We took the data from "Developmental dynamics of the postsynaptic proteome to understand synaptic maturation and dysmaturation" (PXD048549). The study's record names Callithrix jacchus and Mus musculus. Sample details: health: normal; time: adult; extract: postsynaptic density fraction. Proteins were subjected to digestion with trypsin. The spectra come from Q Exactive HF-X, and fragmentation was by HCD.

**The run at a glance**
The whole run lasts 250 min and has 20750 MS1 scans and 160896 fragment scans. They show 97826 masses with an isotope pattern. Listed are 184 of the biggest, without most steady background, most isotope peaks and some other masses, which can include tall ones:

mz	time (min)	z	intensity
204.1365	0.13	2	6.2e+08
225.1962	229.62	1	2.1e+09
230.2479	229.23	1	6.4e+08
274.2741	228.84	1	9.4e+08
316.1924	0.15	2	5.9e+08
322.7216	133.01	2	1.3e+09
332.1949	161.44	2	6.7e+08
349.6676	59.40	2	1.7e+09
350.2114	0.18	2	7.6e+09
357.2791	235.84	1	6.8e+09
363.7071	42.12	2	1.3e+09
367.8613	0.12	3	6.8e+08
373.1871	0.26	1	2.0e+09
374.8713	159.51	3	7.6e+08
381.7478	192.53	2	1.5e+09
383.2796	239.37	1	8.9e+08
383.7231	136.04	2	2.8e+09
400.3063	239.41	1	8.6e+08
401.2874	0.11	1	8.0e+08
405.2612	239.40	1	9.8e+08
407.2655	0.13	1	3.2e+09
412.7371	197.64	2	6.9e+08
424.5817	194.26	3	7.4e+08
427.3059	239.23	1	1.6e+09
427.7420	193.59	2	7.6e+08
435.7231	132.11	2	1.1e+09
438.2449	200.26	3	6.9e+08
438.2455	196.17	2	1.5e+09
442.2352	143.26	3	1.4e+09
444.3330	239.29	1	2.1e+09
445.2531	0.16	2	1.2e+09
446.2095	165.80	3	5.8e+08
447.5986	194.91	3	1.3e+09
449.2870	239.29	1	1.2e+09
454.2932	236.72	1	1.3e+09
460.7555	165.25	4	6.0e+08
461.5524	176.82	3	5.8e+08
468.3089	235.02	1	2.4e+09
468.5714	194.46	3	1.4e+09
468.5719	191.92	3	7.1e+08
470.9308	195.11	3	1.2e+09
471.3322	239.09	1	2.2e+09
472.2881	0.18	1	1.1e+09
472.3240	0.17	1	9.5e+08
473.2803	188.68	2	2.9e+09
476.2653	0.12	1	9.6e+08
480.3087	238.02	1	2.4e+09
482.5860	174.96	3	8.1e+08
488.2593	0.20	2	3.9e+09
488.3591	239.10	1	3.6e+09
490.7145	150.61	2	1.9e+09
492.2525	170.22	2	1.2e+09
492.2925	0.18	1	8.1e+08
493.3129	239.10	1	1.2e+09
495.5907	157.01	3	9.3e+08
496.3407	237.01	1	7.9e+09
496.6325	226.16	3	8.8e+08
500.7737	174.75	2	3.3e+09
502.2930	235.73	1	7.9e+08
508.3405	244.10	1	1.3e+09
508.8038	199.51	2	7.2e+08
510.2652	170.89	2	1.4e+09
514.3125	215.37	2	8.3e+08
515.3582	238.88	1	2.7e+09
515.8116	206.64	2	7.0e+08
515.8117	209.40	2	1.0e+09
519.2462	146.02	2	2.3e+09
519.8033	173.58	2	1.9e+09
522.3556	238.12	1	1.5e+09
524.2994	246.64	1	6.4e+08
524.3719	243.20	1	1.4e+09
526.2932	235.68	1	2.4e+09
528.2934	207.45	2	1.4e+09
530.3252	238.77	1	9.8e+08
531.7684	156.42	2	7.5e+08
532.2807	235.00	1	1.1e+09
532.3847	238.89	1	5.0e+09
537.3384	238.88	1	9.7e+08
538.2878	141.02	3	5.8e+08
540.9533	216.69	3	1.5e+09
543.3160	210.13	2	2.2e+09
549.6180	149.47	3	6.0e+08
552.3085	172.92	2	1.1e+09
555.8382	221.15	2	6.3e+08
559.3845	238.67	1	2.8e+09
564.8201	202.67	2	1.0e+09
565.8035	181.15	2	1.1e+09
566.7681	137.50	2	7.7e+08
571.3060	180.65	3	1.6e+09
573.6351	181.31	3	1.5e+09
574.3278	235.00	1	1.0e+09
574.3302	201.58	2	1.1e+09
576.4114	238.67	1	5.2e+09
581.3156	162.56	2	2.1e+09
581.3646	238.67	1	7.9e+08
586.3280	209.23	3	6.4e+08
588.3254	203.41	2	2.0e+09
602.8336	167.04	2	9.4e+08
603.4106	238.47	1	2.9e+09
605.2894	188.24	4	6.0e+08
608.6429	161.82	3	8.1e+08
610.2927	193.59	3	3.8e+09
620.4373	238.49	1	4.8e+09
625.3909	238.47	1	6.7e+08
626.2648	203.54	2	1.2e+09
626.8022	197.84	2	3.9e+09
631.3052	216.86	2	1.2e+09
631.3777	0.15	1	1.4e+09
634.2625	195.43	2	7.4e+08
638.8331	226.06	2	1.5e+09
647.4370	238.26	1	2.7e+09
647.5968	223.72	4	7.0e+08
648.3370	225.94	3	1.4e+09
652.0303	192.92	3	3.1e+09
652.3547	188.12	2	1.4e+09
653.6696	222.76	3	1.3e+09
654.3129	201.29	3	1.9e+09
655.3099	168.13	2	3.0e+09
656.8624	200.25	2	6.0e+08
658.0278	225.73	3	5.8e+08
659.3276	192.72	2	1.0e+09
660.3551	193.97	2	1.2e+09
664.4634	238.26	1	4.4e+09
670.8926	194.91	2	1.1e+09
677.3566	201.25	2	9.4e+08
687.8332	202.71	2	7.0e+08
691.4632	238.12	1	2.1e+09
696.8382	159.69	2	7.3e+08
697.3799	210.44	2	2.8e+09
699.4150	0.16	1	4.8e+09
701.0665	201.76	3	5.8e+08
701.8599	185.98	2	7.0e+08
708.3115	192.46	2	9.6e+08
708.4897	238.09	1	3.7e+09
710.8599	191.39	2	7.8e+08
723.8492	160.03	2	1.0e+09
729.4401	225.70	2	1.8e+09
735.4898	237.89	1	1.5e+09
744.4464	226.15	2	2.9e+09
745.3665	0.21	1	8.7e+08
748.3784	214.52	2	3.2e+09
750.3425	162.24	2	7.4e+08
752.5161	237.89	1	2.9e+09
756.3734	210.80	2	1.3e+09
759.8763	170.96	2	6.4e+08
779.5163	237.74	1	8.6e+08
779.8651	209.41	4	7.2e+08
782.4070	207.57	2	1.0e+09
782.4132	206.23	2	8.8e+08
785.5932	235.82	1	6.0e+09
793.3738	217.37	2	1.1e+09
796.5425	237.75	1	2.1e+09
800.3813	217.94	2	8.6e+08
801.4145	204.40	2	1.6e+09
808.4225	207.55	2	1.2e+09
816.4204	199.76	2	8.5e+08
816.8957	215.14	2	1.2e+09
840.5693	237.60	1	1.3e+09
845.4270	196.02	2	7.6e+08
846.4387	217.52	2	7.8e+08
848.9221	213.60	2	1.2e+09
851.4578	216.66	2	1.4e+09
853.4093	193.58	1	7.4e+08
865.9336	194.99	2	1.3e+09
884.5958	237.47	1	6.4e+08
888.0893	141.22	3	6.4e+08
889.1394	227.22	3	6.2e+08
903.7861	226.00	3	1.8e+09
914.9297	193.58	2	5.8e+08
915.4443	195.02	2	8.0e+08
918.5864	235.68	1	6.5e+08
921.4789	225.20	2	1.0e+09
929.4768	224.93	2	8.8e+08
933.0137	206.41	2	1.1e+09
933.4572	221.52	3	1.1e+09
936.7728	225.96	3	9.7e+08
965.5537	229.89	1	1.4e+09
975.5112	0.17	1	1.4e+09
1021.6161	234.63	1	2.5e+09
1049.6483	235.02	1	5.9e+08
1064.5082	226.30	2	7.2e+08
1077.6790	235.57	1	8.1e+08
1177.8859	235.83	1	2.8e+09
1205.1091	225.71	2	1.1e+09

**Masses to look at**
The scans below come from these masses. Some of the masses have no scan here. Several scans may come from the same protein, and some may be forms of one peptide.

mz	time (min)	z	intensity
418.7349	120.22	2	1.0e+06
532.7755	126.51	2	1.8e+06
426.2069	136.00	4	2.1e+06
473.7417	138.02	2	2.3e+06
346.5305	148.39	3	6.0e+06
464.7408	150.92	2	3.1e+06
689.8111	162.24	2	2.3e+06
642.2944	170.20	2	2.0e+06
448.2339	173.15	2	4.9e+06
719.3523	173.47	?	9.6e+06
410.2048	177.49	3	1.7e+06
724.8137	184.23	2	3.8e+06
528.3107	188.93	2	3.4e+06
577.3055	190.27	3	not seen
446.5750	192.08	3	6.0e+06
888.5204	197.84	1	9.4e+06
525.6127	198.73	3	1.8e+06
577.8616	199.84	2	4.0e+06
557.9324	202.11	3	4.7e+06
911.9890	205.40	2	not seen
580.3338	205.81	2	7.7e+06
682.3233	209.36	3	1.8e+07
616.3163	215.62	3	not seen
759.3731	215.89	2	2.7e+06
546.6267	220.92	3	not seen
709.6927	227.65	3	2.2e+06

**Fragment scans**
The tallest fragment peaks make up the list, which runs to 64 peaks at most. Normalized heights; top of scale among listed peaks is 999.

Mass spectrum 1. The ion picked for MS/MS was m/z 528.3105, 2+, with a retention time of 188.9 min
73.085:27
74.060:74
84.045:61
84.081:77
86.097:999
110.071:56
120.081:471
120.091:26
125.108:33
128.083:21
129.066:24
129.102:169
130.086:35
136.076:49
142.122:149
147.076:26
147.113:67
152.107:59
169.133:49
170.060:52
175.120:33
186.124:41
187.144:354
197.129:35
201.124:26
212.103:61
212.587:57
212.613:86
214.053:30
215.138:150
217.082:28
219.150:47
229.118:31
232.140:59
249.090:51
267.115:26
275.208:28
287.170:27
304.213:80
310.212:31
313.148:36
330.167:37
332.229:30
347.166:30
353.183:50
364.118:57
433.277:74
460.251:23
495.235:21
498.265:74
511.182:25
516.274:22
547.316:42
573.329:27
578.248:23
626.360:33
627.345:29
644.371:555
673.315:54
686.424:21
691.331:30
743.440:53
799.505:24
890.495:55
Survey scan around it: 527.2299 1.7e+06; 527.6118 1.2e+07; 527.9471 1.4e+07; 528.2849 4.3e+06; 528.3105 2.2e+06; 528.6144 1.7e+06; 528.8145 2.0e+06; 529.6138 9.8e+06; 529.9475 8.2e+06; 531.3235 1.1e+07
Explained peaks: 175.120 [y1 +R] | 232.140 [y2 +G] | 347.166 [y3 +N(deam)] | 460.251 [y4 +L] | 573.329 [y5 +L] | 287.170 [y5²⁺] | 686.424 [y6 +L] | 799.505 [y7 +L] | 353.183 [b3-NH3] | 84.045 [imm. Q-NH3] | 86.097 [imm. L/I]
Plausible peptides: {"QQLLLLN(deam)GR": "50%"}
Protein: Nesprin-1 (SYNE1, U3E960), if the peptide is right

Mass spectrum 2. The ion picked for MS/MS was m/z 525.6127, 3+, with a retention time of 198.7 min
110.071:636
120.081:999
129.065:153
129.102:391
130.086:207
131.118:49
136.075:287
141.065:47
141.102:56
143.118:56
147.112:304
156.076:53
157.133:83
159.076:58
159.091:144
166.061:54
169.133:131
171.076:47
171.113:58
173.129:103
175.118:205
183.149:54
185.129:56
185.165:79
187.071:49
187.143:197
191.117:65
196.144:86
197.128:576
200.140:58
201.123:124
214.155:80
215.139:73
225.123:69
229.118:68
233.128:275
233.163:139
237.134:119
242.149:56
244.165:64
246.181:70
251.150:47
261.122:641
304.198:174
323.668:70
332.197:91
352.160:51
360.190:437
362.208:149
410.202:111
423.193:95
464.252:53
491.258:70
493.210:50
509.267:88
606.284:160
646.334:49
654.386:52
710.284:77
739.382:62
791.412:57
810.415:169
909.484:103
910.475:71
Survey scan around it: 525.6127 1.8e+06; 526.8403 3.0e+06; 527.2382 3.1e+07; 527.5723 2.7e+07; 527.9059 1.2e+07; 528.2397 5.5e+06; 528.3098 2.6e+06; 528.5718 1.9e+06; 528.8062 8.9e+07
Explained peaks: 147.112 [y1 +K] | 246.181 [y2 +V] | 464.252 [y4 +SM] | 739.382 [y6 +FQ] | 810.415 [y7 +A] | 909.484 [y8 +V] | 242.149 [b2 +QI] | 491.258 [b9²⁺] | 129.102 [y1-H2O] | 130.086 [y1-NH3] | 360.190 [y3-NH3] | 225.123 [b2-NH3] | 410.202 [b4-H2O] | 509.267 [b5-H2O] | 646.334 [b6-H2O] | 323.668 [b6-H2O²⁺] | 214.155 [a2] | 352.160 [DVH internal] | 110.071 [imm. H] | 120.081 [imm. F]
Plausible peptides: {"QIADVHVAFQSMVK at M+2": "99%"}
Protein: Nesprin-1 (SYNE1, U3E960)

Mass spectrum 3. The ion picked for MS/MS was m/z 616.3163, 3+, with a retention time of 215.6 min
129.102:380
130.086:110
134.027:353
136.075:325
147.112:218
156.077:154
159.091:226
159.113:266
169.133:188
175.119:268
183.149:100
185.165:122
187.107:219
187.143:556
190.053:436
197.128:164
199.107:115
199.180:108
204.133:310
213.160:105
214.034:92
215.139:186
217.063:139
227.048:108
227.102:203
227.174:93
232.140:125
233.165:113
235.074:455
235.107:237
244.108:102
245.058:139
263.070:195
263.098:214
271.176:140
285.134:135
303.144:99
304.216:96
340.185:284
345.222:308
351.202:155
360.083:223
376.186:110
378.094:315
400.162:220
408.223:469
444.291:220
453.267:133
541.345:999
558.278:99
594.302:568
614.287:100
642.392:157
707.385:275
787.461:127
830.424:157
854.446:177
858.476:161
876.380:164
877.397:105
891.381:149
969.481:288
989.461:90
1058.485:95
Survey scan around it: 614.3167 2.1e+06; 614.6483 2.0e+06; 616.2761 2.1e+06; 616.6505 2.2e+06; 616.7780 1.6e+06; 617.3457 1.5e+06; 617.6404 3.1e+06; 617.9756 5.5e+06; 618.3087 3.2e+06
Explained peaks: 175.119 [y1 +R] | 232.140 [y2 +G] | 345.222 [y3 +I] | 444.291 [y4 +V] | 541.345 [y5 +P] | 271.176 [y5²⁺] | 642.392 [y6 +T] | 858.476 [y8 +SE] | 215.139 [b2 +TL] | 614.287 [b5 +DFH] | 876.380 [b7 +FD] | 989.461 [b8 +I] | 197.128 [b2-H2O] | 1058.485 [b9-H2O] | 187.143 [a2] | 376.186 [LDF internal] | 400.162 [DFH internal]
Plausible peptides: {"TLDFHFDISETPVIGR": "99%"}
Protein: FRY microtubule binding protein (FRY, A0A8I3WIA0)

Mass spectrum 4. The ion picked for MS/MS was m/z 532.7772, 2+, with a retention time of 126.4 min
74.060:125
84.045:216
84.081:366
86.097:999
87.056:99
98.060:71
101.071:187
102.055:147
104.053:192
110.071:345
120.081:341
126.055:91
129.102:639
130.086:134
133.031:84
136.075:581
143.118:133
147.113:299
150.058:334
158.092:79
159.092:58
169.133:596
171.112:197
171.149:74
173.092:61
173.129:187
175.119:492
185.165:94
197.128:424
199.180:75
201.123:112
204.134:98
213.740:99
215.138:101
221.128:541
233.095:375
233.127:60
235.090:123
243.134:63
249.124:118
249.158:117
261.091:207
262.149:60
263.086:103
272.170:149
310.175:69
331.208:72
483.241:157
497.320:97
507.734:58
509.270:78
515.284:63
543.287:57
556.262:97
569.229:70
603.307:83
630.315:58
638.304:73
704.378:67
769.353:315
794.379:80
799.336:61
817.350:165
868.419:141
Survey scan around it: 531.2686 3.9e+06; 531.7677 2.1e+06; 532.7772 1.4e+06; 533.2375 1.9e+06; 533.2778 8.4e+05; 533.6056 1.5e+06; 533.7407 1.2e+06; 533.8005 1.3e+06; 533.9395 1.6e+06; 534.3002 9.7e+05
Explained peaks: 147.113 [y1 +K] | 310.175 [y2 +Y] | 509.270 [y4 +AQ] | 769.353 [y6 +ME] | 868.419 [y7 +V] | 483.241 [y8²⁺ +P] | 197.128 [b2 +VP] | 129.102 [y1-H2O] | 130.086 [y1-NH3] | 169.133 [a2] | 84.045 [imm. E-H2O] | 84.081 [imm. K-NH3] | 101.071 [imm. Q] | 102.055 [imm. E] | 104.053 [imm. M] | 136.075 [imm. Y]
Plausible peptides: {"VPVMEAQYK": "99%"}
Protein: Nesprin-1 (SYNE1, U3E960)

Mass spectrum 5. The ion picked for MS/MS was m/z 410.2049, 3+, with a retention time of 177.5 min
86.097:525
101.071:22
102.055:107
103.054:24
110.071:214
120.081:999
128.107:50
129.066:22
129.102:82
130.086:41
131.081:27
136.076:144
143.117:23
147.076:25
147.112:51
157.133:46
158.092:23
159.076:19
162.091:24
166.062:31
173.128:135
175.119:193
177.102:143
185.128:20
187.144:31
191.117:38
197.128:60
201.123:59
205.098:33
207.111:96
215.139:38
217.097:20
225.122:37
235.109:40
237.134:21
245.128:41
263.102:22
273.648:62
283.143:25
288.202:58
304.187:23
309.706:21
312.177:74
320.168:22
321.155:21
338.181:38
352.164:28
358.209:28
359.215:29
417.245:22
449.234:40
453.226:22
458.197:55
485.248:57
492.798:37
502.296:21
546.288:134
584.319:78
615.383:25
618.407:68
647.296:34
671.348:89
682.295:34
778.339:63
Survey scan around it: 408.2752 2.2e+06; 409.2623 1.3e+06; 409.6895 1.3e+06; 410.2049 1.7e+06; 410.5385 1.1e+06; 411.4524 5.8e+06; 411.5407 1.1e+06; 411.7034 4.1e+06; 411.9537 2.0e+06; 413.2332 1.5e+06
Explained peaks: 175.119 [y1 +R] | 288.202 [y2 +L] | 417.245 [y3 +E] | 647.296 [y5 +DD] | 778.339 [y6 +M] | 458.197 [y7²⁺ +H] | 201.123 [b2 +LS] | 158.092 [y1-NH3] | 173.128 [a2] | 338.181 [SIH internal] | 86.097 [imm. L/I] | 102.055 [imm. E] | 110.071 [imm. H]
Plausible peptides: {"LSIHMDDELR": "99%"}
Protein: FRY microtubule binding protein (FRY, A0A8I3WIA0)

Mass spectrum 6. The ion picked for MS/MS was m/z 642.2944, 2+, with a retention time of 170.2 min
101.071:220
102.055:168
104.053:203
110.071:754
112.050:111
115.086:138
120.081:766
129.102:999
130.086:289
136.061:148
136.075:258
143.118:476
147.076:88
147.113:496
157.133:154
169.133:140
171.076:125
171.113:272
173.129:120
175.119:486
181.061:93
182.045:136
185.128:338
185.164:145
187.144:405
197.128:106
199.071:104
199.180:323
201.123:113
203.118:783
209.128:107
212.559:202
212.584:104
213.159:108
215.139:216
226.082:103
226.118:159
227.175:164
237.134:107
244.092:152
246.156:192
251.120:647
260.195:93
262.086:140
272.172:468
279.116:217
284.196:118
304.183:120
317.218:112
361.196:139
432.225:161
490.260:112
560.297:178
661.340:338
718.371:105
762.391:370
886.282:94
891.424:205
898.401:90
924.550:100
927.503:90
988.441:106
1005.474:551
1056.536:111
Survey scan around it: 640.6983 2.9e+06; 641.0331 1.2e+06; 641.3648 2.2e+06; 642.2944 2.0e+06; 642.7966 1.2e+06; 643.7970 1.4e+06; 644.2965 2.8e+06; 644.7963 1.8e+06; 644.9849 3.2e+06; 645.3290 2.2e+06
Explained peaks: 175.119 [y1 +R] | 361.196 [y2 +W] | 560.297 [y4 +AQ] | 661.340 [y5 +T] | 762.391 [y6 +T] | 891.424 [y7 +E] | 1005.474 [y8 +N] | 279.116 [b2 +FM] | 988.441 [y8-NH3] | 251.120 [a2] | 101.071 [imm. Q] | 102.055 [imm. E] | 104.053 [imm. M] | 120.081 [imm. F]
Plausible peptides: {"FMNETTAQWR": "99%"}
Protein: Nesprin-1 (SYNE1, U3E960)

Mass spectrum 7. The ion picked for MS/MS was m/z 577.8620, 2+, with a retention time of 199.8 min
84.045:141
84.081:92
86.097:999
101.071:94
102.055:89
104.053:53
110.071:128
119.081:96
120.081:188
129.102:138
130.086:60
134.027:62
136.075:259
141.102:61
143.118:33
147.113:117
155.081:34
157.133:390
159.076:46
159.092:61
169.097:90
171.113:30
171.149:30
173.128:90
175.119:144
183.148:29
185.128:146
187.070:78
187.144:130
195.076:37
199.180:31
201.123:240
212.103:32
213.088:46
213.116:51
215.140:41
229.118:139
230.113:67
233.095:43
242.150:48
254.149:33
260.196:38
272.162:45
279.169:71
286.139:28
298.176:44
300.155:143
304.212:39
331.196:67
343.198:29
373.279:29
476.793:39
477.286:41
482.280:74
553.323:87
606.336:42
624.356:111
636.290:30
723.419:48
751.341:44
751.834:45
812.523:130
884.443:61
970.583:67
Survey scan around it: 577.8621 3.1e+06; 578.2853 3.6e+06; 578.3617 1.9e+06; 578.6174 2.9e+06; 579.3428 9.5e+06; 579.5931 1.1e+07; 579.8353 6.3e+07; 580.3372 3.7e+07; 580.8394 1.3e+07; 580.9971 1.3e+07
Explained peaks: 147.113 [y1 +K] | 260.196 [y2 +L] | 373.279 [y3 +L] | 812.523 [y8] | 970.583 [y10 +GT] | 185.128 [b2 +AI] | 242.150 [b3 +G] | 343.198 [b4 +T] | 129.102 [y1-H2O] | 130.086 [y1-NH3] | 476.793 [y10-H2O²⁺] | 477.286 [y10-NH3²⁺] | 157.133 [a2] | 254.149 [IGT-H2O internal] | 272.162 [IGT internal] | 286.139 [TPS internal] | 84.081 [imm. K-NH3] | 86.097 [imm. L/I]
Plausible peptides: {"AIGTPSVGVLLK": "99%"}
Protein: FRY microtubule binding protein (FRY, A0A8I3WIA0)
Likely interfering peptide: VETIGDAYC(cm)VAAGLHR, 3+, precursor 578.28. Ions: 175.119 [y1] | 229.118 [b2] | 482.280 [y4] | 553.323 [y5] | 624.356 [y6] | 884.443 [y8]

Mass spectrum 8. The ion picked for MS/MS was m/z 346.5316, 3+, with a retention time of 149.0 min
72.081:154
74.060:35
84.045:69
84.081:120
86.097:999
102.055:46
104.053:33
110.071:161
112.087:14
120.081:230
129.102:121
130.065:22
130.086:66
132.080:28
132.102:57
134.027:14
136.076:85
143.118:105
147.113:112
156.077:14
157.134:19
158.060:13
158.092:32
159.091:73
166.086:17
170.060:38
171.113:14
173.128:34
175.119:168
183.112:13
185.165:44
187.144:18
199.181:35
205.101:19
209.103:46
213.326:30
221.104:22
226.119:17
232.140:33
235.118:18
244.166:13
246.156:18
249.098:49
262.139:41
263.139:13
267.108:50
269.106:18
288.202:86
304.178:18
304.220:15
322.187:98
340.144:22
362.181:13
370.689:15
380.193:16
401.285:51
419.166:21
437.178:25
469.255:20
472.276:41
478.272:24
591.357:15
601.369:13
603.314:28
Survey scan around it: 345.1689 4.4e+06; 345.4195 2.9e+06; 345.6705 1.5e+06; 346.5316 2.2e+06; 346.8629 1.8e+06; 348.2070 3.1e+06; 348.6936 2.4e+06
Explained peaks: 147.113 [y1 +K] | 74.060 [y1²⁺] | 262.139 [y2 +D] | 472.276 [y4 +PL] | 603.314 [y5 +M] | 370.689 [y6²⁺ +H] | 129.102 [y1-H2O] | 130.086 [y1-NH3] | 362.181 [y6-NH3²⁺] | 199.181 [a2] | 209.103 [AH internal] | 269.106 [HM internal] | 322.187 [LAH internal] | 340.144 [AHM internal] | 84.081 [imm. K-NH3] | 86.097 [imm. L/I] | 104.053 [imm. M] | 110.071 [imm. H]
Plausible peptides: {"LLAHMPLDK": "98%"}
Protein: FRY microtubule binding protein (FRY, A0A8I3WIA0)

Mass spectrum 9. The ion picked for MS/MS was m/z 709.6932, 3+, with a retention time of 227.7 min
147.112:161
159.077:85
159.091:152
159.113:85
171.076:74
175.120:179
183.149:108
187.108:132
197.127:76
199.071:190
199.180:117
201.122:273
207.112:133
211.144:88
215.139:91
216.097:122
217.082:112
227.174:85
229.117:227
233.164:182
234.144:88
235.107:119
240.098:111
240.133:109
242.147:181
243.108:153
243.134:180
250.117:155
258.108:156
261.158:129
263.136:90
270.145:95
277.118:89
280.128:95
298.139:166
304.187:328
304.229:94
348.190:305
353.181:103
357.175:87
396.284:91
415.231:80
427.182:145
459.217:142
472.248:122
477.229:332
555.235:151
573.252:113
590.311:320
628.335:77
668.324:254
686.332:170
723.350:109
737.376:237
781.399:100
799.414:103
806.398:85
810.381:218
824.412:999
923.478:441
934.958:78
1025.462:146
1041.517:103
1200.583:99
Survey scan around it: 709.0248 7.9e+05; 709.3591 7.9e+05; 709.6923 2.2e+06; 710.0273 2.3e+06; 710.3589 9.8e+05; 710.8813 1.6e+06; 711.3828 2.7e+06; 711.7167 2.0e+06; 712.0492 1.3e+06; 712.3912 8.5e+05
Explained peaks: 147.112 [y1 +K] | 234.144 [y2 +S] | 348.190 [y3 +N] | 477.229 [y4 +E] | 590.311 [y5 +I] | 737.376 [y6 +F] | 824.412 [y7 +S] | 923.478 [y8 +V] | 1200.583 [y10 +NY] | 217.082 [b2 +ES] | 573.252 [b5 +VEQ] | 686.332 [b6 +L] | 799.414 [b7 +L] | 1041.517 [b9 +QN] | 459.217 [y4-H2O] | 806.398 [y7-H2O] | 199.071 [b2-H2O] | 298.139 [b3-H2O] | 427.182 [b4-H2O] | 555.235 [b5-H2O] | 668.324 [b6-H2O] | 781.399 [b7-H2O] | 159.113 [SV-CO internal] | 187.108 [SV internal] | 199.180 [LL-CO internal] | 201.122 [VE-CO internal] | 207.112 [SF-CO internal] | 215.139 [IE-CO internal] | 227.174 [LL internal] | 229.117 [VE internal] | 233.164 [FI-CO internal] | 235.107 [SF internal] | 240.098 [EQ-H2O internal] | 242.147 [QL internal] | 243.108 [QN internal] | 243.134 [IE internal] | 258.108 [EQ internal] | 261.158 [FI internal] | 263.136 [YV internal] | 357.175 [VEQ internal]
Plausible peptides: {"ESVEQLLQNYVSFIENSK": "99%"}
Protein: Nesprin-1 (SYNE1, U3E960)

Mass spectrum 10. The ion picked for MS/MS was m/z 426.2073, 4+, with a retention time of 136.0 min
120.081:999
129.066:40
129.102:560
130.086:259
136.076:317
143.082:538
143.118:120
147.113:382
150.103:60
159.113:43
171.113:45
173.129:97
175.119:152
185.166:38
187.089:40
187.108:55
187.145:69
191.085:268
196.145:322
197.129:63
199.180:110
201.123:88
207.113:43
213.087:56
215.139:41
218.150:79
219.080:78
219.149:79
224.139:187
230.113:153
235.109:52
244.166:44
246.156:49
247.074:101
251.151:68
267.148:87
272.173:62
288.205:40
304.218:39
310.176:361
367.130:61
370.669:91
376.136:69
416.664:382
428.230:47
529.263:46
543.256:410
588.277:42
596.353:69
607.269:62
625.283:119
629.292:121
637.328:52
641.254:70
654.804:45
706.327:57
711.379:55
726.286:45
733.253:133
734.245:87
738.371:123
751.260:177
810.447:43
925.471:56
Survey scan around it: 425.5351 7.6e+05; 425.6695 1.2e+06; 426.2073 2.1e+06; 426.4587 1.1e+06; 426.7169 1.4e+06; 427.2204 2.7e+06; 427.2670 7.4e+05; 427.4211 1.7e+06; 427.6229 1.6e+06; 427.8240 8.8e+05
Explained peaks: 147.113 [y1 +K] | 654.804 [y11²⁺] | 129.102 [y1-H2O] | 130.086 [y1-NH3] | 219.149 [a2] | 120.081 [imm. F]
Plausible peptides: {"VFFSDKGPHHLC(cm)EK": "60%"}
Protein: Nesprin-1 (SYNE1, U3E960), if the peptide is right

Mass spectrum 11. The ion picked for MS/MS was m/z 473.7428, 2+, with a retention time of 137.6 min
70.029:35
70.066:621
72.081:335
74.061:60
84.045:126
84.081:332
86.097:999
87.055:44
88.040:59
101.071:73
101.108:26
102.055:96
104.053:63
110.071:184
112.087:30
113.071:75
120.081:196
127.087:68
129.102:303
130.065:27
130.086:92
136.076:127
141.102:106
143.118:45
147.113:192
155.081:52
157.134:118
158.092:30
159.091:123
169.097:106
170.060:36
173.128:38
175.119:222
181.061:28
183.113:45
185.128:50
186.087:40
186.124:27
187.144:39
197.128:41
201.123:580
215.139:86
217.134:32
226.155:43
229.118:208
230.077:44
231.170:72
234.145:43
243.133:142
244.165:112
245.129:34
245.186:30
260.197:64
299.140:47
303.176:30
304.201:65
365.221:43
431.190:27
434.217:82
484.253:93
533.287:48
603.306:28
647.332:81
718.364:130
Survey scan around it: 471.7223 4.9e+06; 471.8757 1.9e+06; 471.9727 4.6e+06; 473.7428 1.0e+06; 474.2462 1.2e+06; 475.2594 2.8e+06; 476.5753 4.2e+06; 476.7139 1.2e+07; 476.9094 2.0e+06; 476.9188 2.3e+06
Explained peaks: 175.119 [y1 +R] | 303.176 [y2 +Q] | 434.217 [y3 +M] | 533.287 [y4 +V] | 647.332 [y5 +N] | 718.364 [y6 +A] | 229.118 [b2 +DI] | 158.092 [y1-NH3] | 88.040 [a1] | 201.123 [a2] | 72.081 [imm. V] | 84.045 [imm. Q-NH3] | 86.097 [imm. L/I] | 87.055 [imm. N] | 101.071 [imm. Q] | 104.053 [imm. M] | 112.087 [imm. R-NH3]
Plausible peptides: {"DIANVMQR": "99%"}
Protein: Nesprin-1 (SYNE1, U3E960)

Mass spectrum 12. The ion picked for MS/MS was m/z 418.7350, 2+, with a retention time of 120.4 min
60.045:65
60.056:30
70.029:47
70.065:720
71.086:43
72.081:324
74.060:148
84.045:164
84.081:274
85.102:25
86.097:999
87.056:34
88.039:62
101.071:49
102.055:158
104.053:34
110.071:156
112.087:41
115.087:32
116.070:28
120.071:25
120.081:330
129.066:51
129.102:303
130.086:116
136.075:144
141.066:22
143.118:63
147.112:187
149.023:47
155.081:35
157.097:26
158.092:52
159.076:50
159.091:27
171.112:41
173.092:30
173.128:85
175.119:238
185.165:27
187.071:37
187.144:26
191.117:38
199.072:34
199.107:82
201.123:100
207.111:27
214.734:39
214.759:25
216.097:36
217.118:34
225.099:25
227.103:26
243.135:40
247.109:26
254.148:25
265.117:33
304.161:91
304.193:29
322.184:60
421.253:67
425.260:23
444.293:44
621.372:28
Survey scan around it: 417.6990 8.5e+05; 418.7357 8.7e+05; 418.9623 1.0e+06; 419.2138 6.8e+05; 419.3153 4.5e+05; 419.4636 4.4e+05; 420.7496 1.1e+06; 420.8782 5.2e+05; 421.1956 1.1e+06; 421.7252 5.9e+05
Explained peaks: 175.119 [y1 +R] | 322.184 [y2 +F] | 421.253 [y3 +V] | 621.372 [y5 +SL] | 216.097 [b2 +TN] | 158.092 [y1-NH3] | 199.072 [b2-NH3] | 74.060 [a1] | 60.045 [imm. S] | 72.081 [imm. V] | 86.097 [imm. L/I] | 87.056 [imm. N] | 112.087 [imm. R-NH3] | 120.081 [imm. F]
Plausible peptides: {"TNSLVFR": "85%"}
Protein: FRY microtubule binding protein (FRY, A0A8I3WIA0)

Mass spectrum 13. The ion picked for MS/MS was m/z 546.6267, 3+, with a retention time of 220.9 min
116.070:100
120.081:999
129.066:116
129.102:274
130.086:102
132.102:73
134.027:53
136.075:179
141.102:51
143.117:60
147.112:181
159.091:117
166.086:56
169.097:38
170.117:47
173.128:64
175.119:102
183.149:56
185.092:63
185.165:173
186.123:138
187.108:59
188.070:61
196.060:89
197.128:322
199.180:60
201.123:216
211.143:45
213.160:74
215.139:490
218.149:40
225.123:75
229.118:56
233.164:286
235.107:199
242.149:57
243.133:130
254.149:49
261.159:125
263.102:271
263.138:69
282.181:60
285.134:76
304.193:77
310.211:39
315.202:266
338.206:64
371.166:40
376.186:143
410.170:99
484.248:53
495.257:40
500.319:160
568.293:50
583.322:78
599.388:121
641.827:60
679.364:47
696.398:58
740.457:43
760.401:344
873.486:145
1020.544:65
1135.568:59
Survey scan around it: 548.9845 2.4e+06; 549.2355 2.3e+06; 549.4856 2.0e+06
Explained peaks: 147.112 [y1 +K] | 218.149 [y2 +A] | 315.202 [y3 +P] | 500.319 [y5 +GK] | 599.388 [y6 +V] | 760.401 [y7 +C(cm)] | 873.486 [y8 +L] | 1020.544 [y9 +F] | 1135.568 [y10 +D] | 568.293 [y10²⁺] | 641.827 [y11²⁺ +F] | 243.133 [b2 +EI] | 129.102 [y1-H2O] | 130.086 [y1-NH3] | 201.123 [y2-NH3] | 242.149 [y5-NH3²⁺] | 225.123 [b2-H2O] | 338.206 [b3-H2O] | 215.139 [a2] | 141.102 [PA-CO internal] | 169.097 [PA internal] | 186.123 [GK internal] | 233.164 [IF-CO internal] | 235.107 [FD-CO internal] | 261.159 [IF internal] | 263.102 [FD internal] | 376.186 [IFD internal] | 410.170 [FDF internal] | 120.081 [imm. F]
Plausible peptides: {"EIIFDFLC(cm)VGKPAK": "99%"}
Protein: FRY microtubule binding protein (FRY, A0A8I3WIA0)

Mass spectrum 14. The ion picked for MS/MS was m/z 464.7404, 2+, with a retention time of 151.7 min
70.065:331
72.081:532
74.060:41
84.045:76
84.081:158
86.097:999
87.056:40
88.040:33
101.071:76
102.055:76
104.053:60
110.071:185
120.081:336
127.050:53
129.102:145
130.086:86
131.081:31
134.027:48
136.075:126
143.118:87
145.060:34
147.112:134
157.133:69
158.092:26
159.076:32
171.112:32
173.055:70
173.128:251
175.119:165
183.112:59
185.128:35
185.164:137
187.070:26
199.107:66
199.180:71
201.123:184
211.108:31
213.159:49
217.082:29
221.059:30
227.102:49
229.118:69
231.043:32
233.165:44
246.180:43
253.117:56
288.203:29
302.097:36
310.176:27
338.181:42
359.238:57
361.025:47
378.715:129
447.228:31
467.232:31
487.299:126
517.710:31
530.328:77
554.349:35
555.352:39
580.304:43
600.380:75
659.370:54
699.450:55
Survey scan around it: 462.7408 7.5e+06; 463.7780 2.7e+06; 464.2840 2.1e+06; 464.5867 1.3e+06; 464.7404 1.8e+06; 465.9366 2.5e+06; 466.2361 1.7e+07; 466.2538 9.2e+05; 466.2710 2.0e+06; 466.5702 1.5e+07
Explained peaks: 175.119 [y1 +R] | 288.203 [y2 +L] | 530.328 [y4 +EL] | 659.370 [y5 +E] | 378.715 [y6²⁺ +P] | 173.055 [b2 +GD] | 158.092 [y1-NH3] | 145.060 [a2] | 70.065 [imm. P] | 84.045 [imm. E-H2O] | 86.097 [imm. L/I] | 88.040 [imm. D] | 102.055 [imm. E]
Plausible peptides: {"GDPEELLR": "99%"}
Protein: Nesprin-1 (SYNE1, U3E960)

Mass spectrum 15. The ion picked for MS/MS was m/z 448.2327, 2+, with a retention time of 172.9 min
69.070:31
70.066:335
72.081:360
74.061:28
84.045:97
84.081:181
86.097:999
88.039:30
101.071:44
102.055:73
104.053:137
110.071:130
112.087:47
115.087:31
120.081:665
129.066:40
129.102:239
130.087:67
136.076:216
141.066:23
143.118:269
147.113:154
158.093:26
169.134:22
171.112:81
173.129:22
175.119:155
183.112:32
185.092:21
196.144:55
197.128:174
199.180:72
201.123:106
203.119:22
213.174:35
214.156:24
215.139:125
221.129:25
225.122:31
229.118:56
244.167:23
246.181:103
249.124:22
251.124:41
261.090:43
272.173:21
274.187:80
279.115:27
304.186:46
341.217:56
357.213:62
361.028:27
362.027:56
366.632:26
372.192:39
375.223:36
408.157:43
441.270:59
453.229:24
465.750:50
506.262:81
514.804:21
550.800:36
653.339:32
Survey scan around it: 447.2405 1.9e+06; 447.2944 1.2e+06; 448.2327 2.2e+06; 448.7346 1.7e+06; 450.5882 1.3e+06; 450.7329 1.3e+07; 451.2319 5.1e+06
Explained peaks: 147.113 [y1 +K] | 246.181 [y2 +V] | 375.223 [y3 +E] | 506.262 [y4 +M] | 653.339 [y5 +F] | 129.102 [y1-H2O] | 130.087 [y1-NH3] | 357.213 [y3-H2O] | 225.122 [b2-H2O] | 372.192 [b3-H2O] | 102.055 [a1] | 215.139 [a2] | 201.123 [EV-CO internal] | 229.118 [EV internal] | 261.090 [ME internal] | 279.115 [FM internal] | 408.157 [FME internal] | 72.081 [imm. V] | 84.045 [imm. E-H2O] | 84.081 [imm. K-NH3] | 86.097 [imm. L/I] | 104.053 [imm. M] | 120.081 [imm. F]
Plausible peptides: {"ELFMEVK": "99%"}
Protein: Nesprin-1 (SYNE1, U3E960)

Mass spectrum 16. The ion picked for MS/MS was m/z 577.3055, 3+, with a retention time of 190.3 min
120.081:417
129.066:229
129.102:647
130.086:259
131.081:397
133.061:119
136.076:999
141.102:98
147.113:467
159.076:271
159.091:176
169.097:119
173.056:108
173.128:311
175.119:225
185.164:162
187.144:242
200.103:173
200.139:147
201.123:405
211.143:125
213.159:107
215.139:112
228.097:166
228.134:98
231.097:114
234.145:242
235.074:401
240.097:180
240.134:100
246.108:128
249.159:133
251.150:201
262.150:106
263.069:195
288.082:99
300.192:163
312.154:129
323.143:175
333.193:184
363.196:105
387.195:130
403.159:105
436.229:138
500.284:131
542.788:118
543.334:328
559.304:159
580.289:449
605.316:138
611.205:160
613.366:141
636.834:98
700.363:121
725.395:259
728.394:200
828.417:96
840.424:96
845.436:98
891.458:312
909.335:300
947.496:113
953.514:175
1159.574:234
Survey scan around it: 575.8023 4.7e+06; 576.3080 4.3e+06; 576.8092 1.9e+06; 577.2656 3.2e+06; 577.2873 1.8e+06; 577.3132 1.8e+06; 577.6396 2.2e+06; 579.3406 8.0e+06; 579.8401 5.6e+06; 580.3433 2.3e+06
Explained peaks: 147.113 [y1 +K] | 234.145 [y2 +S] | 700.363 [y6] | 828.417 [y7 +Q] | 1159.574 [y10 +PAY] | 580.289 [y10²⁺] | 636.834 [y11²⁺ +L] | 159.076 [b2 +SA] | 246.108 [b3 +S] | 129.102 [y1-H2O] | 130.086 [y1-NH3] | 228.097 [b3-H2O] | 131.081 [a2] | 300.192 [SLV internal] | 136.076 [imm. Y]
Plausible peptides: {"SASLVLPAYQHTDLSK": "90%"}
Protein: FRY microtubule binding protein (FRY, A0A8I3WIA0)

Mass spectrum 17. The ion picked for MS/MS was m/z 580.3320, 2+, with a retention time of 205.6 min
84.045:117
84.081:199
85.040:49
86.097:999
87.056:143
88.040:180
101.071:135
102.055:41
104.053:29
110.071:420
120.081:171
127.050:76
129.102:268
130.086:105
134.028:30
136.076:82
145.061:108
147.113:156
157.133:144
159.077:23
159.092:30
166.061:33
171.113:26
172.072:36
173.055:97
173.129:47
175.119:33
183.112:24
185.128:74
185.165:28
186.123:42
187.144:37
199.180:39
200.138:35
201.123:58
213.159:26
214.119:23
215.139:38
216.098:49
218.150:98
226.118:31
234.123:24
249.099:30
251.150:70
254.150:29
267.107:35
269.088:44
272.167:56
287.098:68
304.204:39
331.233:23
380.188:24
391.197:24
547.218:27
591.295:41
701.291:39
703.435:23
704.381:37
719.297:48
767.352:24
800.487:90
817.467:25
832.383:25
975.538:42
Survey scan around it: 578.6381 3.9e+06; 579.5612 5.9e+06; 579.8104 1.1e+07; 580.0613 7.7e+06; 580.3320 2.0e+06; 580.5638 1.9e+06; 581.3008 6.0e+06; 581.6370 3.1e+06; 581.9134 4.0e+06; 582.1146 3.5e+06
Explained peaks: 147.113 [y1 +K] | 591.295 [y5] | 704.381 [y6 +L] | 817.467 [y7 +L] | 975.538 [y9 +SA] | 185.128 [b2 +AL] | 129.102 [y1-H2O] | 130.086 [y1-NH3] | 254.150 [b3-H2O] | 157.133 [a2] | 84.045 [imm. E-H2O] | 84.081 [imm. K-NH3] | 86.097 [imm. L/I] | 102.055 [imm. E]
Plausible peptides: {"ALSALLSEVEK": "99%"}
Protein: Nesprin-1 (SYNE1, U3E960)
Likely interfering peptide: DGNVLLHEMQIQHPTASLIAK, 4+, precursor 579.56. Ions: 173.055 [b2] | 218.150 [y2] | 287.098 [b3] | 331.233 [y3] | 703.435 [y7] | 800.487 [y8]

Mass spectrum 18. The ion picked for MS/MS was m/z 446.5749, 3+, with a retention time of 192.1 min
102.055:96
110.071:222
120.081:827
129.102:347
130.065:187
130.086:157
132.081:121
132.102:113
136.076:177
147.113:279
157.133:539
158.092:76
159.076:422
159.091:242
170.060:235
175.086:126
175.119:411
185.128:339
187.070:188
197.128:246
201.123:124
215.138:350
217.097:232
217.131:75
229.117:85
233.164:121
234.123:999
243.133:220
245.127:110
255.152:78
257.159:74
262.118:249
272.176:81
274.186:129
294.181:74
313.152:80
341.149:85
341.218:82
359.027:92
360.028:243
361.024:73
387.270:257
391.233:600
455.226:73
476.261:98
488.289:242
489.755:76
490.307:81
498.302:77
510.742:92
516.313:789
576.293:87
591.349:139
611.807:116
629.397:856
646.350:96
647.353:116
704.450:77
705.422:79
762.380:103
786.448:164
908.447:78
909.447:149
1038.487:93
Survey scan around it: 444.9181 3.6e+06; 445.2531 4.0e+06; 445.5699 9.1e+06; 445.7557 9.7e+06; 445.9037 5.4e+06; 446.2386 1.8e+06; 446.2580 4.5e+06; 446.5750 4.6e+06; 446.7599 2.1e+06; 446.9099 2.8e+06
Explained peaks: 147.113 [y1 +K] | 391.233 [y3 +LM] | 488.289 [y4 +P] | 243.133 [b2 +EL] | 129.102 [y1-H2O] | 130.086 [y1-NH3] | 489.755 [y8-H2O²⁺] | 102.055 [a1] | 215.138 [a2] | 110.071 [imm. H]
Plausible peptides: {"ELVEELHPLMK": "30%"}
Protein: FRY microtubule binding protein (FRY, A0A8I3WIA0), if the peptide is right

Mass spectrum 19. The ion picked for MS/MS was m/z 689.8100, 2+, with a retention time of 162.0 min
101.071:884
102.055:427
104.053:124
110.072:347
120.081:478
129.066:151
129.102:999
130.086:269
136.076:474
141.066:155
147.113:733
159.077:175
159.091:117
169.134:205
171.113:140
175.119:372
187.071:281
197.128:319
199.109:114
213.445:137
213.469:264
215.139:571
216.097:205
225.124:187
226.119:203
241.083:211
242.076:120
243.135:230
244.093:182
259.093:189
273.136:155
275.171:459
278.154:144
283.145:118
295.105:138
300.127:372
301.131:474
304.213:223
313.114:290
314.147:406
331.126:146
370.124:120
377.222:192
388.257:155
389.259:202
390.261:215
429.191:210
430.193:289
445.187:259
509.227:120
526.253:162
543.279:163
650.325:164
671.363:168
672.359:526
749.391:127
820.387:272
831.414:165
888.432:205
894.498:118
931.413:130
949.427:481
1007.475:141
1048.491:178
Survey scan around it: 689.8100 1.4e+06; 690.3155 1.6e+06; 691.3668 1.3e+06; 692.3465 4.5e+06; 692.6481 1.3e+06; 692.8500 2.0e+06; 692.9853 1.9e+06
Explained peaks: 147.113 [y1 +K] | 278.154 [y2 +M] | 377.222 [y3 +V] | 820.387 [y7] | 949.427 [y8 +E] | 1048.491 [y9 +V] | 187.071 [b2 +AD] | 244.093 [b3 +G] | 331.126 [b4 +S] | 430.193 [b5 +V] | 129.102 [y1-H2O] | 130.086 [y1-NH3] | 931.413 [y8-H2O] | 313.114 [b4-H2O] | 159.077 [a2] | 216.097 [a3] | 102.055 [imm. E] | 104.053 [imm. M]
Plausible peptides: {"ADGSVEEAENVMK": "99%"}
Protein: Nesprin-1 (SYNE1, U3E960)

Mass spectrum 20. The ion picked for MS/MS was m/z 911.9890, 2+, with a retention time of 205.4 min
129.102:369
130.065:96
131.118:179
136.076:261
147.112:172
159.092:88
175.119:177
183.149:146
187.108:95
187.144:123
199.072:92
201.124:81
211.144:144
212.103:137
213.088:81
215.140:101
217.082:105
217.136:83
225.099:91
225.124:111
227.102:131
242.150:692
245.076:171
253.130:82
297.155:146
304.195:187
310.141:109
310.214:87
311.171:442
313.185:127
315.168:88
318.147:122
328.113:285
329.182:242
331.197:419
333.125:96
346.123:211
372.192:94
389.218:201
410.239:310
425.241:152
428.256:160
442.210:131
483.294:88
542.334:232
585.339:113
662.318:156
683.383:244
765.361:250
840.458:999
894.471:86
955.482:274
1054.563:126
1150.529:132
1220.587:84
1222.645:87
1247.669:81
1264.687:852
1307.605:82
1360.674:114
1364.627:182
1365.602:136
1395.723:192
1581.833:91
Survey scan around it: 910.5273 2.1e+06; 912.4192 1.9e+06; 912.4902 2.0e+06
Explained peaks: 147.112 [y1 +K] | 542.334 [y5] | 840.458 [y8 +PNS] | 955.482 [y9 +D] | 1054.563 [y10 +V] | 1264.687 [y12 +PL] | 1395.723 [y13 +M] | 1581.833 [y15 +SV] | 242.150 [b2 +LQ] | 329.182 [b3 +S] | 428.256 [b4 +V] | 129.102 [y1-H2O] | 201.124 [y2-NH3] | 315.168 [y3-NH3] | 1247.669 [y12-NH3] | 225.124 [b2-NH3] | 311.171 [b3-H2O] | 410.239 [b4-H2O] | 1360.674 [b13-H2O] | 183.149 [PL-CO internal] | 187.108 [SV internal] | 211.144 [PL internal] | 212.103 [PN internal] | 213.088 [DP internal] | 310.214 [PLV internal] | 318.147 [SVM internal] | 425.241 [PLVD internal]
Plausible peptides: {"LQSVMPLVDPNSPINAK": "99%"}
Protein: FRY microtubule binding protein (FRY, A0A8I3WIA0)

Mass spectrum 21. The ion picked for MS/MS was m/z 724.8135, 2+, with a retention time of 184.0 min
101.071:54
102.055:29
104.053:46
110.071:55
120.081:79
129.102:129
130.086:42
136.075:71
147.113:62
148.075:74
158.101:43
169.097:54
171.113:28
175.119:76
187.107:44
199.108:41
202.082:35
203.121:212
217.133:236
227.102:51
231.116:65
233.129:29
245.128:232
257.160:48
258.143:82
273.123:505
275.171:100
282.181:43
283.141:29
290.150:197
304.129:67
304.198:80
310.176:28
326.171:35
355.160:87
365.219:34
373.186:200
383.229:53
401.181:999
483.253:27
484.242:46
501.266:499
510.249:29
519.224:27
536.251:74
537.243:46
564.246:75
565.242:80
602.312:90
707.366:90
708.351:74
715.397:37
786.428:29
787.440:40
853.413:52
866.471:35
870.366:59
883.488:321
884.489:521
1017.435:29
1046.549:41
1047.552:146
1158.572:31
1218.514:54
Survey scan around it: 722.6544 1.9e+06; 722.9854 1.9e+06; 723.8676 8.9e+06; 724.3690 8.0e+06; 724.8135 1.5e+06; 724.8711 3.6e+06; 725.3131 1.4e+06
Explained peaks: 147.113 [y1 +K] | 310.176 [y2 +Y] | 870.366 [y7] | 1017.435 [y8 +F] | 1218.514 [y10 +SN] | 231.116 [b2 +MV] | 129.102 [y1-H2O] | 130.086 [y1-NH3] | 203.121 [a2] | 290.150 [a3] | 101.071 [imm. Q] | 104.053 [imm. M] | 120.081 [imm. F] | 136.075 [imm. Y]
Plausible peptides: {"MVSNFGDC(cm)VQYK": "90%"}
Protein: Nesprin-1 (SYNE1, U3E960)

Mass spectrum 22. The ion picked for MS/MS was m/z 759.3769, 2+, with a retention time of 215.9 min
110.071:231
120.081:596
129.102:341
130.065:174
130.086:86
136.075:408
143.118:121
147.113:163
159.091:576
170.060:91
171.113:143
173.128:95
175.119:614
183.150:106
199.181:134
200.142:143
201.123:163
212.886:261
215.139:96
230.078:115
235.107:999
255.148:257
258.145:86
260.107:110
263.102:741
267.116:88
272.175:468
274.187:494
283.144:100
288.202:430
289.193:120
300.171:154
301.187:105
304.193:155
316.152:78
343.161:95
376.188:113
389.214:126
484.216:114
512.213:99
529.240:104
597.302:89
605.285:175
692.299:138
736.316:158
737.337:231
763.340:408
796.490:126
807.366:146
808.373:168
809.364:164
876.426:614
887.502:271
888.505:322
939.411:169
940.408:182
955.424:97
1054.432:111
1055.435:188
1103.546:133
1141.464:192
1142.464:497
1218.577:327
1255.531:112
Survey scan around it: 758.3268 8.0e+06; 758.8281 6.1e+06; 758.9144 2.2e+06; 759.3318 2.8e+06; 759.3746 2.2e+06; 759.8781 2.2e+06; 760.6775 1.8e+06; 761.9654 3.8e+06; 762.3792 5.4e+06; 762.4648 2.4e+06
Explained peaks: 175.119 [y1 +R] | 288.202 [y2 +L] | 692.299 [y5 +C(cm)QD] | 763.340 [y6 +A] | 876.426 [y7 +L] | 1103.546 [y9 +NI] | 1218.577 [y10 +D] | 300.171 [b2 +WL] | 529.240 [b4 +DN] | 512.213 [b4-NH3] | 272.175 [a2] | 343.161 [LDN internal] | 159.091 [imm. W]
Plausible peptides: {"WLDNILAC(cm)QDLR": "99%"}
Protein: FRY microtubule binding protein (FRY, A0A8I3WIA0)
Likely interfering peptide: DFLSDMAMSEVDR, 2+, precursor 758.32. Ions: 263.102 [b2] | 376.188 [b3] | 389.214 [y3] | 605.285 [y5] | 807.366 [y7]

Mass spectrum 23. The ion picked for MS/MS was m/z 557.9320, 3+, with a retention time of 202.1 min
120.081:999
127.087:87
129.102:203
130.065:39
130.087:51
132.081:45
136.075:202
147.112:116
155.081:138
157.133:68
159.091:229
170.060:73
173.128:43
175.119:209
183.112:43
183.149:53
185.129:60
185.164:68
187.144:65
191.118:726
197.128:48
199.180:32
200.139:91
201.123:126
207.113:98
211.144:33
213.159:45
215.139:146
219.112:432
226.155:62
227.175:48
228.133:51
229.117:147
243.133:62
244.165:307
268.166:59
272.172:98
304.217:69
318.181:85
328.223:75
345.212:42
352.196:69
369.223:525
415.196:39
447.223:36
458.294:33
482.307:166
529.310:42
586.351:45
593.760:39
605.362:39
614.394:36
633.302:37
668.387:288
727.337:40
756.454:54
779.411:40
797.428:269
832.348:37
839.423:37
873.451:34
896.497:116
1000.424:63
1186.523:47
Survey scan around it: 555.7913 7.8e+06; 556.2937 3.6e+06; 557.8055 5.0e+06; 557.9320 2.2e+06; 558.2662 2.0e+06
Explained peaks: 147.112 [y1 +K] | 244.165 [y2 +P] | 345.212 [y3 +T] | 458.294 [y4 +I] | 839.423 [y7 +HED] | 1000.424 [y8 +C(cm)] | 1186.523 [y9 +W] | 593.760 [y9²⁺] | 727.337 [y12²⁺ +GPL] | 219.112 [b2 +AF] | 129.102 [y1-H2O] | 130.087 [y1-NH3] | 226.155 [y2-H2O] | 191.118 [a2] | 127.087 [GP-CO internal] | 155.081 [GP internal] | 183.149 [PL-CO internal] | 187.144 [IT-CO internal] | 197.128 [IT-H2O internal] | 201.123 [DI-CO internal] | 211.144 [PL internal] | 215.139 [IT internal] | 229.117 [DI internal] | 268.166 [GPL internal] | 120.081 [imm. F] | 159.091 [imm. W]
Plausible peptides: {"AFGPLWC(cm)HEDITPK": "99%"}
Protein: FRY microtubule binding protein (FRY, A0A8I3WIA0)

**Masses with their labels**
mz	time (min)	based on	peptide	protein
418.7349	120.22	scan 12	TNSLVFR	FRY
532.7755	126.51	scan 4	VPVMEAQYK	SYNE1
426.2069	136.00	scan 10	VFFSDKGPHHLC(cm)EK (uncertain)	SYNE1, if the peptide is right
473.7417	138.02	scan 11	DIANVMQR	SYNE1
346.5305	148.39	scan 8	LLAHMPLDK	FRY
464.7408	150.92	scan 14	GDPEELLR	SYNE1
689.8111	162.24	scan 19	ADGSVEEAENVMK	SYNE1
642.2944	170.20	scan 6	FMNETTAQWR	SYNE1
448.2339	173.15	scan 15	ELFMEVK	SYNE1
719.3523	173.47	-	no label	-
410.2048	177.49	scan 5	LSIHMDDELR	FRY
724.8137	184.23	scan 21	MVSNFGDC(cm)VQYK	SYNE1
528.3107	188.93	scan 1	QQLLLLN(deam)GR (uncertain)	SYNE1, if the peptide is right
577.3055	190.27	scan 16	SASLVLPAYQHTDLSK	FRY
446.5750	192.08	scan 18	ELVEELHPLMK (only a guess)	FRY, if the peptide is right
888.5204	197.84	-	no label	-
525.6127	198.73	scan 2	QIADVHVAFQSMVK at M+2	SYNE1
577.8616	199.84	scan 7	AIGTPSVGVLLK	FRY
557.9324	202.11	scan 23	AFGPLWC(cm)HEDITPK	FRY
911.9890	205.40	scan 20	LQSVMPLVDPNSPINAK	FRY
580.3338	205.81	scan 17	ALSALLSEVEK	SYNE1
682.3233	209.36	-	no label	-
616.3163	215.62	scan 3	TLDFHFDISETPVIGR	FRY
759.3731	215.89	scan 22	WLDNILAC(cm)QDLR	FRY
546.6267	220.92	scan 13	EIIFDFLC(cm)VGKPAK	FRY
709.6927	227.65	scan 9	ESVEQLLQNYVSFIENSK	SYNE1

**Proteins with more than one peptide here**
- Scans 2, 4, 6, 9, 11, 14, 15, 17, 19 and 21: 10 peptides of Nesprin-1 (SYNE1, U3E960). These scans cover residues 13-20, 534-551, 573-595, 692-698, 756-764, 900-913, 954-961 and 1216-1238 of its 8797 residues. Scans 1 and 10 may belong here too.
- Scans 3, 5, 7, 8, 12, 13, 16, 20, 22 and 23: 10 peptides of FRY microtubule binding protein (FRY, A0A8I3WIA0). These scans cover residues 518-531, 677-686, 929-945, 1003-1014, 1038-1044, 1231-1242, 1848-1861, 2115-2123, 2339-2354 and 2372-2387 of its 3064 residues. Scan 18 may belong here too.